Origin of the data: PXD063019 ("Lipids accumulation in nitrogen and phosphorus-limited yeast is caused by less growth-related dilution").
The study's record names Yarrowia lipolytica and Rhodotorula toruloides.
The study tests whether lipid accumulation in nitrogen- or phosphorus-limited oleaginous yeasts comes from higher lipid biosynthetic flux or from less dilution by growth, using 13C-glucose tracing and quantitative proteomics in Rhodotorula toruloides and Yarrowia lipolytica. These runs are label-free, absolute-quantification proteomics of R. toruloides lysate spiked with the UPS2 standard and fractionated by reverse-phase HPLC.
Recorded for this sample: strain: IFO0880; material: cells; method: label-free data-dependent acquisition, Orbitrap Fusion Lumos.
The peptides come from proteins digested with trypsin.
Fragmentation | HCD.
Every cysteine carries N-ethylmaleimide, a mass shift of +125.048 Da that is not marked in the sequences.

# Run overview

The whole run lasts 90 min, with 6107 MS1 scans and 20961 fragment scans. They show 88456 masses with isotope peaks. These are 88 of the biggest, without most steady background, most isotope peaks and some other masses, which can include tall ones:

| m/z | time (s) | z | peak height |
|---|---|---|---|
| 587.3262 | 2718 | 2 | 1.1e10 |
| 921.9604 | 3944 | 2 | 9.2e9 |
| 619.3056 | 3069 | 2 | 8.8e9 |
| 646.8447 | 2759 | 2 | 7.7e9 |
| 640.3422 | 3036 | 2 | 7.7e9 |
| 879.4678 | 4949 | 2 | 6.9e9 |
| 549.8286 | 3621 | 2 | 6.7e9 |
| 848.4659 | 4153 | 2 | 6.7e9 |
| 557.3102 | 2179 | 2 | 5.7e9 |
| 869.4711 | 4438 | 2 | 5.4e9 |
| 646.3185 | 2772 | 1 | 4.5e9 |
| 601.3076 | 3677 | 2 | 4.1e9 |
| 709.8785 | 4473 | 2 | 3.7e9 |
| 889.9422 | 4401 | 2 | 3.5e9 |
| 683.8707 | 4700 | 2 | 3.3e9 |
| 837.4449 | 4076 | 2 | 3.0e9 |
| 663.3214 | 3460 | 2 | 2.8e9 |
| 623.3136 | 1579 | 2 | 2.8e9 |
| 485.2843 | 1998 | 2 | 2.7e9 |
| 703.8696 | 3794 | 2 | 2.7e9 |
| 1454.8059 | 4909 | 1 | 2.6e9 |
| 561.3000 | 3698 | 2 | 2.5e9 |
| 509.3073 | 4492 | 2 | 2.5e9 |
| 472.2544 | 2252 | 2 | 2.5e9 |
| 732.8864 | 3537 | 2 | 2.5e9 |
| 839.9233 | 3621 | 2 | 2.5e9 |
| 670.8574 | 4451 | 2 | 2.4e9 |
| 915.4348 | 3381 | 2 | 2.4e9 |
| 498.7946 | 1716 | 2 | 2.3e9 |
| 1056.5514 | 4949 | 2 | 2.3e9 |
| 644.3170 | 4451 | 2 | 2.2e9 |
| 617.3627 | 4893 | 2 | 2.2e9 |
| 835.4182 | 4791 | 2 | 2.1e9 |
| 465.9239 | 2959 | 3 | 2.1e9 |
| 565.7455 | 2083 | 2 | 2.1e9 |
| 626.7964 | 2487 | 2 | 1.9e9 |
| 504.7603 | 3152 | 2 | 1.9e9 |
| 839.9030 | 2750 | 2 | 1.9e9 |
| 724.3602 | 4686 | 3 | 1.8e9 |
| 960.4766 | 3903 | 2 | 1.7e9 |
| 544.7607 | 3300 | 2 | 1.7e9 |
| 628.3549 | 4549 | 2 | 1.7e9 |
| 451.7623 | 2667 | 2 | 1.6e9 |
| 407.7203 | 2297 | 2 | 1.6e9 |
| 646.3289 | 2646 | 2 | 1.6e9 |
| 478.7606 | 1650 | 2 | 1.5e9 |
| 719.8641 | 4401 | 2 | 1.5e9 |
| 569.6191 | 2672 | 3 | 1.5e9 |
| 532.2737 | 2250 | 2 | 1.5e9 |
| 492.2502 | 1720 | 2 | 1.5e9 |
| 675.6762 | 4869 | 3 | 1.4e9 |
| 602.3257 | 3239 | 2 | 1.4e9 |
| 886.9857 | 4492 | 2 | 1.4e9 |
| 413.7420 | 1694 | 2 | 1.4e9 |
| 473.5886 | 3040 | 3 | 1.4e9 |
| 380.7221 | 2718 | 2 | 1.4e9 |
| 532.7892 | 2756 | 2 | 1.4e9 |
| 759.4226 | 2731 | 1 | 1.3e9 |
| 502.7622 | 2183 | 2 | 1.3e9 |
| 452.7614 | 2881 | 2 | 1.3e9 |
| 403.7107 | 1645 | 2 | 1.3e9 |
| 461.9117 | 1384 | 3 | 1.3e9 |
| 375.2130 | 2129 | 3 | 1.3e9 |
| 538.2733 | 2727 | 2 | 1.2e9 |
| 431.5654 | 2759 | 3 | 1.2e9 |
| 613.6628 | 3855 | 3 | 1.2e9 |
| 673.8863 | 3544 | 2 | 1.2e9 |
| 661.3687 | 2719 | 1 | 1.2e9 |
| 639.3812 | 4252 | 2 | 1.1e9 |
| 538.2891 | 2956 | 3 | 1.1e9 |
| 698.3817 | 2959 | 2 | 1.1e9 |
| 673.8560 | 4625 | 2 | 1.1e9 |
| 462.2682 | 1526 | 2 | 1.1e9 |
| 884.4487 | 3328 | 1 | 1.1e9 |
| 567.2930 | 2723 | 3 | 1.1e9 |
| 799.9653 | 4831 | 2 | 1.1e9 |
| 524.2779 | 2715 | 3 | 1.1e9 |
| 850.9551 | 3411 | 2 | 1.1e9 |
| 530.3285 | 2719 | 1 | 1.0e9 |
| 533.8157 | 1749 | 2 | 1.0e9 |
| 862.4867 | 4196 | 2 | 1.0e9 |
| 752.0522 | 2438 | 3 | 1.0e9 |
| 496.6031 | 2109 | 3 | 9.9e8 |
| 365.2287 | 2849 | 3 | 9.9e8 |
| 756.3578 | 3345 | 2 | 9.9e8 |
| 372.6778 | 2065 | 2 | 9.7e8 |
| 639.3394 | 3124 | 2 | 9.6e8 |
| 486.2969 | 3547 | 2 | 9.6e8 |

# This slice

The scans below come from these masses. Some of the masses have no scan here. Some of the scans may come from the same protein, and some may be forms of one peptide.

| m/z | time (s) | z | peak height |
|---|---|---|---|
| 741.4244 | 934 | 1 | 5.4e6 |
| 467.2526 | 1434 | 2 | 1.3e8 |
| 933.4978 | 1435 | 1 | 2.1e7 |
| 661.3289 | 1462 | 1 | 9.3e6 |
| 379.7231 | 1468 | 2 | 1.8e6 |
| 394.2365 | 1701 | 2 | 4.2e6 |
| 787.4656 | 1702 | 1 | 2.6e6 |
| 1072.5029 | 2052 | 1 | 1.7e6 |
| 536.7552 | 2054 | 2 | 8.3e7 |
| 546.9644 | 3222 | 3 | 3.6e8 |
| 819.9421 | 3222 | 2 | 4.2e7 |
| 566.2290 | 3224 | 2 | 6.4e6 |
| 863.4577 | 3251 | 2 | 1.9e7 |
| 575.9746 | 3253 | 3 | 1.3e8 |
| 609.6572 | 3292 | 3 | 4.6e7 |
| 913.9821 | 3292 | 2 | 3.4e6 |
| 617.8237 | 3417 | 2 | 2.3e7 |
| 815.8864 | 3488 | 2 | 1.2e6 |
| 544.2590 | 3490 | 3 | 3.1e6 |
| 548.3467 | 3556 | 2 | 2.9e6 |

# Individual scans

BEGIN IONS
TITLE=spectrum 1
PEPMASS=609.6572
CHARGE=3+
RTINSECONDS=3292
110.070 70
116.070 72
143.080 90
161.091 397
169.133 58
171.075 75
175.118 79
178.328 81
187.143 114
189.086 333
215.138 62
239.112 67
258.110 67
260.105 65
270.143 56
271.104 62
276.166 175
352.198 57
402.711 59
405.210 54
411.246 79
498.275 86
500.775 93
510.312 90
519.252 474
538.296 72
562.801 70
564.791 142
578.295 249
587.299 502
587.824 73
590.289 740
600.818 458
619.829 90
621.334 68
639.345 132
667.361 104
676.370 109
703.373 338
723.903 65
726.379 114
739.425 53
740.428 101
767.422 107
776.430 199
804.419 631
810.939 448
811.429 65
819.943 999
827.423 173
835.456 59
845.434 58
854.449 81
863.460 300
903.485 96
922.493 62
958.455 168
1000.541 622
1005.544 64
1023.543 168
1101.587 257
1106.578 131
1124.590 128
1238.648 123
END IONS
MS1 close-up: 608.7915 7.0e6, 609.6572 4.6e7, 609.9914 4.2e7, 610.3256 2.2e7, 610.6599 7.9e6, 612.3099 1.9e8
Leading candidate: TSSSLLHTPVTLANETR
Estimated confidence: 99%
From: 5-methyltetrahydropteroyltriglutamate--homocysteine S-methyltransferase (AAT19DRAFT_9825, A0A2T0A131)
Ions assigned:
819.94,y15^2
590.29,y5
804.42,y7
1000.54,y9
519.25,y4
810.94,y15-H2O^2
161.09,a2
703.37,y6
189.09,b2
863.46,y16^2
1101.59,y10
776.43,y14^2
276.17,y2
827.42,b8
1023.54,b10
1106.58,b11-H2O
1124.59,b11
1238.65,y11
726.38,b7
187.14,internal TL-CO
676.37,y12^2
767.42,y14-H2O^2
667.36,y12-H2O^2
903.49,y8
500.78,y9^2
619.83,y11^2
854.45,y16-H2O^2
175.12,y1
171.08,b2-H2O
562.80,b11^2
110.07,imm. H
239.11,internal HT
258.11,b3-H2O
811.43,y15-NH3^2
723.90,y13-H2O^2
1005.54,b10-H2O
215.14,internal TL
402.71,y7^2
352.20,internal LHT
405.21,y3

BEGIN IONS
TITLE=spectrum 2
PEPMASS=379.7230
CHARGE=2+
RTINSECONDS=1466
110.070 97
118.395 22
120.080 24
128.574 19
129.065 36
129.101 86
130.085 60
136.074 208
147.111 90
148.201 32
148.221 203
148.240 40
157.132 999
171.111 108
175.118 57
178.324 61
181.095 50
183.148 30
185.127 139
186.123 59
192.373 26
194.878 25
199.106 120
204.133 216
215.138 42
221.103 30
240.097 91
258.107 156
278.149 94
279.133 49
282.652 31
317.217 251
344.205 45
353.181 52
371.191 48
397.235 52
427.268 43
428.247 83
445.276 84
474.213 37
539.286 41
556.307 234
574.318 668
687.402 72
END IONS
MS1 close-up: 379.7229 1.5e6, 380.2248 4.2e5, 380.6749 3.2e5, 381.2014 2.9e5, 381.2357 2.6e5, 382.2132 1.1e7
Leading candidate: AIEQLGK
Estimated confidence: 95%
From: 5-methyltetrahydropteroyltriglutamate--homocysteine S-methyltransferase (AAT19DRAFT_9825, A0A2T0A131)
Ions assigned:
157.13,a2
574.32,y5
317.22,y3
556.31,y5-H2O
204.13,y2
258.11,internal EQ
185.13,b2
171.11,internal LG
240.10,internal EQ-H2O
147.11,y1
129.10,y1-H2O
445.28,y4
428.25,y4-NH3
687.40,y6
130.09,y1-NH3
186.12,y2-H2O
353.18,internal IEQ-H2O
371.19,internal IEQ
344.21,y6^2
427.27,y4-H2O

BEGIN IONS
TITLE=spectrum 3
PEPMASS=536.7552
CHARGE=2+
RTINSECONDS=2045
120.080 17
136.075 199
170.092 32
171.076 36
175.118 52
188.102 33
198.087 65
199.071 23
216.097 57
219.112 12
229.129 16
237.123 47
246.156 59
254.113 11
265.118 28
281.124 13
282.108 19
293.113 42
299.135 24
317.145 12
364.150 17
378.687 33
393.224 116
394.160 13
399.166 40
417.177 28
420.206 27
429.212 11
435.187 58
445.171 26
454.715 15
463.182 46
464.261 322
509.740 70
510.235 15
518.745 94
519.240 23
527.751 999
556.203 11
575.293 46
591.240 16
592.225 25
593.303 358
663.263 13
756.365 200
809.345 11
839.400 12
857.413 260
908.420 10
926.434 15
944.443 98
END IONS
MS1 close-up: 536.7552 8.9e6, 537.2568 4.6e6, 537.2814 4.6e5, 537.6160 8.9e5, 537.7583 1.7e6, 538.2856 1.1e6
Leading candidate: QSTYEAFAR
Estimated confidence: 99%
From: 5-methyltetrahydropteroyltriglutamate--homocysteine S-methyltransferase (AAT19DRAFT_9825, A0A2T0A131)
Ions assigned:
527.75,parent-H2O^2
593.30,y5
464.26,y4
857.41,y7
756.37,y6
136.08,imm. Y
393.22,y3
944.44,y8
198.09,b2-H2O
246.16,y2
216.10,b2
175.12,y1
237.12,internal TY-CO
463.18,b4-NH3
575.29,y5-H2O
293.11,internal YE
188.10,a2
378.69,y6^2
265.12,internal TY
420.21,y7-H2O^2
592.23,b5-NH3
299.14,b3-H2O
199.07,b2-NH3
120.08,imm. F
364.15,internal YEA
591.24,b5-H2O
229.13,y2-NH3
926.43,y8-H2O
663.26,b6-NH3
394.16,internal TYE
839.40,y7-H2O
317.15,b3
219.11,internal AF
429.21,y7^2
809.35,b7-H2O

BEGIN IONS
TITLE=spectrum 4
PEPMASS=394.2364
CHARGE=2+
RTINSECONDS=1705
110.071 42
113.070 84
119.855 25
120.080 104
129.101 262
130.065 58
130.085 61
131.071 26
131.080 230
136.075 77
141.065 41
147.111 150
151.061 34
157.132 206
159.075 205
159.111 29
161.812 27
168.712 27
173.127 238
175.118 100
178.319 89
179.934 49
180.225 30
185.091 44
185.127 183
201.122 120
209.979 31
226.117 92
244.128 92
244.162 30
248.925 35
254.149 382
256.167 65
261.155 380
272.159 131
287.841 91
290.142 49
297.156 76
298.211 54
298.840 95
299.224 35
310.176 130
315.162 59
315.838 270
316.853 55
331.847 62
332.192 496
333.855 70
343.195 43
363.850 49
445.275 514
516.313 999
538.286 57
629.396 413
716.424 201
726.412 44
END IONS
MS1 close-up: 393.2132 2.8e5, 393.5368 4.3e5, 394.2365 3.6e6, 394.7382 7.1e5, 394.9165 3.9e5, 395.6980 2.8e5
Leading candidate: ASLAIANK
Estimated confidence: 99%
From: 5-methyltetrahydropteroyltriglutamate--homocysteine S-methyltransferase (AAT19DRAFT_9825, A0A2T0A131)
Ions assigned:
516.31,y5
445.28,y4
332.19,y3
629.40,y6
254.15,b3-H2O
261.16,y2
129.10,y1-H2O
173.13,internal SL-CO
131.08,a2
157.13,internal LA-CO
159.08,b2
716.42,y7
185.13,internal LA
147.11,y1
272.16,b3
201.12,internal SL
244.13,y2-NH3
256.17,internal AIA
130.09,y1-NH3
315.16,y3-NH3
298.21,internal LAI
343.20,b4
141.07,b2-H2O
244.16,a3

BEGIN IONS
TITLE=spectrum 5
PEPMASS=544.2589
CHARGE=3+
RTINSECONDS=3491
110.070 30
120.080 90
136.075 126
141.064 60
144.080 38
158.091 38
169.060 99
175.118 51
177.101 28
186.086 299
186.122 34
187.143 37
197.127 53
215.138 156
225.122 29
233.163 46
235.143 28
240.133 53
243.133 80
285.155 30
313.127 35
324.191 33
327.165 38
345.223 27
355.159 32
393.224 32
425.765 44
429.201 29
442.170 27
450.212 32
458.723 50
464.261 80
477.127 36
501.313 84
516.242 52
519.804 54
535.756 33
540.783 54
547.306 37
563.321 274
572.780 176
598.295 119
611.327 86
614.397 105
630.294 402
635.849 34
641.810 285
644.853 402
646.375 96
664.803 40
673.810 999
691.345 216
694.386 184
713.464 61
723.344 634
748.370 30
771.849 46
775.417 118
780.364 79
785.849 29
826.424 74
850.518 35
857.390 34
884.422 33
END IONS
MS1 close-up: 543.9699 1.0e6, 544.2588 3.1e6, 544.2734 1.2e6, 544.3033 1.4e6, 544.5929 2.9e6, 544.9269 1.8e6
Leading candidate: ANVSDLDRYFAM[+15.9949]GR
Estimated confidence: 99%
From: 5-methyltetrahydropteroyltriglutamate--homocysteine S-methyltransferase (AAT19DRAFT_9825, A0A2T0A131)
Ions assigned:
673.81,y11^2
723.34,y12^2
630.29,y10^2
186.09,b2
641.81,y11-CH4SO^2
691.35,y12-CH4SO^2
572.78,y9^2
136.08,imm. Y
598.30,y10-CH4SO^2
169.06,b2-NH3
120.08,imm. F
780.36,y13^2
540.78,y9-CH4SO^2
516.24,y8^2
175.12,y1
458.72,y7^2
771.85,y13-NH3^2
664.80,y11-H2O^2
158.09,a2
355.16,b4-NH3
450.21,y4
285.16,b3
748.37,y13-CH4SO^2
Probably co-isolated: ELVYSSTHVIGVGIR/3 at m/z 543.97, with b2 243.13, y3 345.22, y5 501.31, y6 614.40, y7 713.46, y8 850.52

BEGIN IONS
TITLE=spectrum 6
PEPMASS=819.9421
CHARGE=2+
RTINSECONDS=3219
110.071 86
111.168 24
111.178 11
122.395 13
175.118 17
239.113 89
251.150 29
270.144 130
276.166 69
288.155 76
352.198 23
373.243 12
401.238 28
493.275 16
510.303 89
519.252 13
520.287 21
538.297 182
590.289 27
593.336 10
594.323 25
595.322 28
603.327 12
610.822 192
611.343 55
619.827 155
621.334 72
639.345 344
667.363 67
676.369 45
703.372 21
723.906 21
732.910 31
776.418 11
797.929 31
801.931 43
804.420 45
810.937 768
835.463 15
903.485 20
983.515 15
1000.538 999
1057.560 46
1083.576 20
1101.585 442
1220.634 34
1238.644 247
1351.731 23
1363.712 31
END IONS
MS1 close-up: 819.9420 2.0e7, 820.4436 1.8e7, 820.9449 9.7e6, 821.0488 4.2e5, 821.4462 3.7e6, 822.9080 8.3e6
Compared with scan 1, this peptide measures about 188.08 Da lighter. Recurring here: scan 1's y7, y8, y9, y10, y11, y11^2, y12^2 and y14^2. Shifted by that mass: scan 1's b7 to 538.30 (b5 here), b8 to 639.35 (b6 here), b10 to 835.46 (b8 here).
Leading candidate: SSLLHTPVTLANETR
Estimated confidence: 99%
From: 5-methyltetrahydropteroyltriglutamate--homocysteine S-methyltransferase (AAT19DRAFT_9825, A0A2T0A131)
Ions assigned:
1000.54,y9
810.94,parent-H2O^2
1101.59,y10
639.35,b6
1238.64,y11
610.82,y11-H2O^2
538.30,b5
619.83,y11^2
270.14,b3-H2O
510.30,a5
239.11,internal HT
110.07,imm. H
288.16,b3
621.33,b6-H2O
276.17,y2
667.36,y12-H2O^2
804.42,y7
676.37,y12^2
1220.63,y11-H2O
732.91,y13^2
1363.71,b13
251.15,internal LH
401.24,b4
590.29,y5
1351.73,y12
352.20,internal LHT
520.29,b5-H2O
703.37,y6
723.91,y13-H2O^2
903.49,y8
1083.58,y10-H2O
175.12,y1
835.46,b8
983.52,y9-NH3
519.25,y4
373.24,a4
776.42,y14^2

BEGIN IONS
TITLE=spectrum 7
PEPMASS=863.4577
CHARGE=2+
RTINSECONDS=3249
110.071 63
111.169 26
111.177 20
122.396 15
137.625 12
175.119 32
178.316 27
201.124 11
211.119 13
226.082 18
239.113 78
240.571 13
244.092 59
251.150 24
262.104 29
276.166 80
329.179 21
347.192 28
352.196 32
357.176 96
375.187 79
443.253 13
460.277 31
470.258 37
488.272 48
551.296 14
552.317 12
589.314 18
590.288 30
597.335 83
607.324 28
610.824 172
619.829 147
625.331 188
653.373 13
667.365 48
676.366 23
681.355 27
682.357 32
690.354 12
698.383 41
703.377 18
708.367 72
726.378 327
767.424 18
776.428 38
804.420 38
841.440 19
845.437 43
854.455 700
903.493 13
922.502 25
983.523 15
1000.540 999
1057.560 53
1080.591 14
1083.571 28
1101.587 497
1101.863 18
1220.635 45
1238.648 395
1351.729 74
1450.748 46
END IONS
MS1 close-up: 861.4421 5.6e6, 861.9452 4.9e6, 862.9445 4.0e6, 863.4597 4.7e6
Relative to scan 6, this peptide measures about 87.03 Da heavier. Recurring here: that scan's y8, y9, y10, y11, y11^2, y12, y12^2 and y14^2. Shifted by that mass: scan 6's b3 to 375.19 (b4 here), b4 to 488.27 (b5 here), b5 to 625.33 (b6 here), b6 to 726.38 (b7 here), b8 to 922.50 (b9 here).
Leading candidate: SSSLLHTPVTLANETR
Estimated confidence: 99%
From: 5-methyltetrahydropteroyltriglutamate--homocysteine S-methyltransferase (AAT19DRAFT_9825, A0A2T0A131)
Ions assigned:
1000.54,y9
854.46,parent-H2O^2
1101.59,y10
1238.65,y11
726.38,b7
625.33,b6
610.82,y11-H2O^2
619.83,y11^2
357.18,b4-H2O
597.34,a6
276.17,y2
375.19,b4
239.11,internal HT
1351.73,y12
708.37,b7-H2O
110.07,imm. H
244.09,b3-H2O
667.37,y12-H2O^2
488.27,b5
1450.75,b14
1220.64,y11-H2O
698.38,a7
776.43,y14^2
804.42,y7
470.26,b5-H2O
175.12,y1
352.20,internal LHT
460.28,a5
590.29,y5
262.10,b3
1083.57,y10-H2O
347.19,a4
607.32,b6-H2O
922.50,b9
251.15,internal LH
676.37,y12^2
767.42,y14-H2O^2
703.38,y6
983.52,y9-NH3
551.30,y10^2
903.49,y8
211.12,internal HT-CO
201.12,internal SL

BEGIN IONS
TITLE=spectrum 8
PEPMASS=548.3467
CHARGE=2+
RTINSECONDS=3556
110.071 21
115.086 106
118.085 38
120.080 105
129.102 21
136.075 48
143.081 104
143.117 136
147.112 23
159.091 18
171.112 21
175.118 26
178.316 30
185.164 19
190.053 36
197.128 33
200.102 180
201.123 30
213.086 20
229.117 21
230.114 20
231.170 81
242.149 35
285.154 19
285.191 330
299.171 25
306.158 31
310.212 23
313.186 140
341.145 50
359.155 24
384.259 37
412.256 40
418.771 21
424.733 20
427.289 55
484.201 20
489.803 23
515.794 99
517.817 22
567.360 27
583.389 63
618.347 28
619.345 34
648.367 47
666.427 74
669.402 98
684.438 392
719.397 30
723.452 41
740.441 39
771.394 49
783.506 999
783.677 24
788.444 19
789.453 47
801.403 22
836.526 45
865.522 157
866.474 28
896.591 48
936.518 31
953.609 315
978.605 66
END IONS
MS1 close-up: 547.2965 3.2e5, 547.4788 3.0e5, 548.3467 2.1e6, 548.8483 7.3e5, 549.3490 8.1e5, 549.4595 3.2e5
Leading candidate: AAGIVTRPVLV
Estimated confidence: 99%
From: 5-methyltetrahydropteroyltriglutamate--homocysteine S-methyltransferase (AAT19DRAFT_9825, A0A2T0A131)
Ions assigned:
783.51,y7
684.44,y6
285.19,a4
953.61,y9
200.10,b3
865.52,b9
313.19,b4
143.12,internal GI-CO
115.09,a2
143.08,b2
669.40,b7
231.17,y2
666.43,y6-H2O
978.61,b10
583.39,y5
427.29,y4
896.59,y8
412.26,b5
118.09,y1
384.26,a5
242.15,internal AGI
197.13,internal PV
201.12,internal VT
489.80,b10^2
310.21,internal PVL
171.11,internal GI

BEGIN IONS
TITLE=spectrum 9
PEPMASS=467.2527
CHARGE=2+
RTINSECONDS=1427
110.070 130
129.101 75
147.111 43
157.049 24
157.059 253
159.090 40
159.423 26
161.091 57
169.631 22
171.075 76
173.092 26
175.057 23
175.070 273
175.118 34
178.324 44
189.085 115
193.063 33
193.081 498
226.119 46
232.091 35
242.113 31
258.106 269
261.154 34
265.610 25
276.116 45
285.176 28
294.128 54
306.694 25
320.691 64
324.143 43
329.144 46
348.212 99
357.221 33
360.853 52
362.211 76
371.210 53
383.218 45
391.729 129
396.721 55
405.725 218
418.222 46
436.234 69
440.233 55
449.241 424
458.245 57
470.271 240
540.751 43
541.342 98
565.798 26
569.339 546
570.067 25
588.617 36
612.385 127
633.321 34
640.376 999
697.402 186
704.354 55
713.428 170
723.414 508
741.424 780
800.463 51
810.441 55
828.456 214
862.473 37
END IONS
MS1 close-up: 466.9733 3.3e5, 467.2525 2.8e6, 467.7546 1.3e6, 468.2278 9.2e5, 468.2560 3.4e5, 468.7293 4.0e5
Leading candidate: DRVVVATSS
Estimated confidence: 99%
From: 5-methyltetrahydropteroyltriglutamate--homocysteine S-methyltransferase (AAT19DRAFT_9825, A0A2T0A131)
Ions assigned:
640.38,b6
741.42,b7
569.34,b5
723.41,b7-H2O
193.08,y2
175.07,y2-H2O
470.27,b4
405.73,b8-H2O^2
828.46,b8
713.43,a7
612.39,a6
189.09,internal TS
541.34,a5
171.08,internal TS-H2O
362.21,b7-H2O^2
320.69,b6^2
161.09,internal TS-CO
458.25,parent-H2O^2
810.44,b8-H2O
294.13,y3
800.46,y8-H2O
276.12,y3-H2O
285.18,b5^2
173.09,internal AT

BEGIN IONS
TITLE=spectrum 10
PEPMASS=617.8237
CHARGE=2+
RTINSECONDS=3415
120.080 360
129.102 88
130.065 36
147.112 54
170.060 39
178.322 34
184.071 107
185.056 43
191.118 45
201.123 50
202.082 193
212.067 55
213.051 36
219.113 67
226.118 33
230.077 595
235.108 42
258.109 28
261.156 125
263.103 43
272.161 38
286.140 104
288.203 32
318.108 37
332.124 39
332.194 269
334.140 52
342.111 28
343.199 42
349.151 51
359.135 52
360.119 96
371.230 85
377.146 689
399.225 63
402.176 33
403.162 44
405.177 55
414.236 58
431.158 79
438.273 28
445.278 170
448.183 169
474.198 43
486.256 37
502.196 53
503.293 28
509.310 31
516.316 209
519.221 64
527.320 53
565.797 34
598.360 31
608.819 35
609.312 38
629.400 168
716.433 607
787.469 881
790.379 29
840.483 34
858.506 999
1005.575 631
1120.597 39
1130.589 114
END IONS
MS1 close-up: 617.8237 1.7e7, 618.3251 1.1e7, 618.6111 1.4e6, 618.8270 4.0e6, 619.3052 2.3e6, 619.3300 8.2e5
Against scan 4, the neutral mass is about 447.17 Da heavier. Shared peaks include that scan's y1, y2, y3, y4, y5, y6 and y7. Moved by the same mass: scan 4's b4 to 790.38 (b8 here).
Leading candidate: NDFAASLAIANK
Estimated confidence: 99%
From: 5-methyltetrahydropteroyltriglutamate--homocysteine S-methyltransferase (AAT19DRAFT_9825, A0A2T0A131)
Ions assigned:
858.51,y9
787.47,y8
377.15,b3
1005.58,y10
716.43,y7
230.08,b2
120.08,imm. F
332.19,y3
516.32,y5
202.08,a2
445.28,y4
448.18,b4
629.40,y6
261.16,y2
360.12,b3-NH3
129.10,y1-H2O
431.16,b4-NH3
219.11,internal FA
519.22,b5
212.07,b2-H2O
405.18,internal DFAA
147.11,y1
502.20,b5-NH3
334.14,internal DFA
359.14,b3-H2O
349.15,a3
201.12,internal SL
191.12,internal FA-CO
263.10,internal DF
343.20,internal AASL
235.11,internal DF-CO
1120.60,y11
272.16,internal ASL
609.31,parent-NH3^2
213.05,b2-NH3
608.82,parent-H2O^2
790.38,b8
503.29,y10^2

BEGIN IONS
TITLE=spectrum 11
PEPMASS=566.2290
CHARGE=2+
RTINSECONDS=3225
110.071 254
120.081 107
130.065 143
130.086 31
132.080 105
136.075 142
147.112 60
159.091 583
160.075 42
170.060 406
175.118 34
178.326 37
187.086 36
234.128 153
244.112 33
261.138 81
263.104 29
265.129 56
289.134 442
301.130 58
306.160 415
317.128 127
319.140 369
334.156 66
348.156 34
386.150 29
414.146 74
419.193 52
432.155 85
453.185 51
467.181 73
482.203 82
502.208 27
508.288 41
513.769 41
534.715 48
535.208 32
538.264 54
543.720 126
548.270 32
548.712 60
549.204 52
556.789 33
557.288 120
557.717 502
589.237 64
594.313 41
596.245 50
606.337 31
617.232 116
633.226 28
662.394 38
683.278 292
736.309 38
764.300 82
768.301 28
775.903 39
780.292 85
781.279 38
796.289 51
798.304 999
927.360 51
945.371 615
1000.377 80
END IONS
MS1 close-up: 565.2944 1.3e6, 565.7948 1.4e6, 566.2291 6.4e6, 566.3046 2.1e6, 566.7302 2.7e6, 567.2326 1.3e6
Leading candidate: WFDSNYHY
Estimated confidence: 99%
From: 5-methyltetrahydropteroyltriglutamate--homocysteine S-methyltransferase (AAT19DRAFT_9825, A0A2T0A131)
Ions assigned:
798.30,y6
945.37,y7
159.09,imm. W
557.72,parent-NH3^2
306.16,a2
319.14,y2
683.28,y5
110.07,imm. H
136.08,imm. Y
120.08,imm. F
780.29,y6-H2O
482.20,y3
467.18,b7-NH3^2
334.16,b2
301.13,y2-H2O
796.29,b6-NH3
927.36,y7-H2O
596.25,y4
781.28,y6-NH3
263.10,internal FD
633.23,b5-NH3

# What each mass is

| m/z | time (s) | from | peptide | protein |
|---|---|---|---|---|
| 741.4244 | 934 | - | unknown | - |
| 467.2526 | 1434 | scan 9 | DRVVVATSS | 5-methyltetrahydropteroyltriglutamate--homocysteine S-methyltransferase (A0A2T0A131) |
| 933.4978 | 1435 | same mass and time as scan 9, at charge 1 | DRVVVATSS | 5-methyltetrahydropteroyltriglutamate--homocysteine S-methyltransferase (A0A2T0A131) |
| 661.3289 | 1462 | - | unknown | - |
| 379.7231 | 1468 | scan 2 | AIEQLGK | 5-methyltetrahydropteroyltriglutamate--homocysteine S-methyltransferase (A0A2T0A131) |
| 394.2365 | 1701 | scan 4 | ASLAIANK | 5-methyltetrahydropteroyltriglutamate--homocysteine S-methyltransferase (A0A2T0A131) |
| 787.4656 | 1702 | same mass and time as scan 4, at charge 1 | ASLAIANK | 5-methyltetrahydropteroyltriglutamate--homocysteine S-methyltransferase (A0A2T0A131) |
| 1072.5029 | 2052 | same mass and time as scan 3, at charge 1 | QSTYEAFAR | 5-methyltetrahydropteroyltriglutamate--homocysteine S-methyltransferase (A0A2T0A131) |
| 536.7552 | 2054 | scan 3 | QSTYEAFAR | 5-methyltetrahydropteroyltriglutamate--homocysteine S-methyltransferase (A0A2T0A131) |
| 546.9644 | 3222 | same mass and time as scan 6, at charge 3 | SSLLHTPVTLANETR | 5-methyltetrahydropteroyltriglutamate--homocysteine S-methyltransferase (A0A2T0A131) |
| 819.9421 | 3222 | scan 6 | SSLLHTPVTLANETR | 5-methyltetrahydropteroyltriglutamate--homocysteine S-methyltransferase (A0A2T0A131) |
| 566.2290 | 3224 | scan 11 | WFDSNYHY | 5-methyltetrahydropteroyltriglutamate--homocysteine S-methyltransferase (A0A2T0A131) |
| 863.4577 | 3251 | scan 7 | SSSLLHTPVTLANETR | 5-methyltetrahydropteroyltriglutamate--homocysteine S-methyltransferase (A0A2T0A131) |
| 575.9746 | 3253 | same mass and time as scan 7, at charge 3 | SSSLLHTPVTLANETR | 5-methyltetrahydropteroyltriglutamate--homocysteine S-methyltransferase (A0A2T0A131) |
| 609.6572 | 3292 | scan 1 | TSSSLLHTPVTLANETR | 5-methyltetrahydropteroyltriglutamate--homocysteine S-methyltransferase (A0A2T0A131) |
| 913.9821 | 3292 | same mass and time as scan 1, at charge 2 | TSSSLLHTPVTLANETR | 5-methyltetrahydropteroyltriglutamate--homocysteine S-methyltransferase (A0A2T0A131) |
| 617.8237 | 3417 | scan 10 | NDFAASLAIANK | 5-methyltetrahydropteroyltriglutamate--homocysteine S-methyltransferase (A0A2T0A131) |
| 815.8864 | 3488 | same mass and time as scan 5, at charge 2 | ANVSDLDRYFAM[+15.9949]GR | 5-methyltetrahydropteroyltriglutamate--homocysteine S-methyltransferase (A0A2T0A131) |
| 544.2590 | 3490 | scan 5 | ANVSDLDRYFAM[+15.9949]GR | 5-methyltetrahydropteroyltriglutamate--homocysteine S-methyltransferase (A0A2T0A131) |
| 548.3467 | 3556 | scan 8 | AAGIVTRPVLV | 5-methyltetrahydropteroyltriglutamate--homocysteine S-methyltransferase (A0A2T0A131) |

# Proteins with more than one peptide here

- Scans 1, 2, 3, 4, 5, 6, 7, 8, 9, 10 and 11: 11 peptides of 5-methyltetrahydropteroyltriglutamate--homocysteine S-methyltransferase (AAT19DRAFT_9825, A0A2T0A131). These scans cover residues 86-99, 116-123, 150-160, 229-237 and 306-347 of its 767 residues.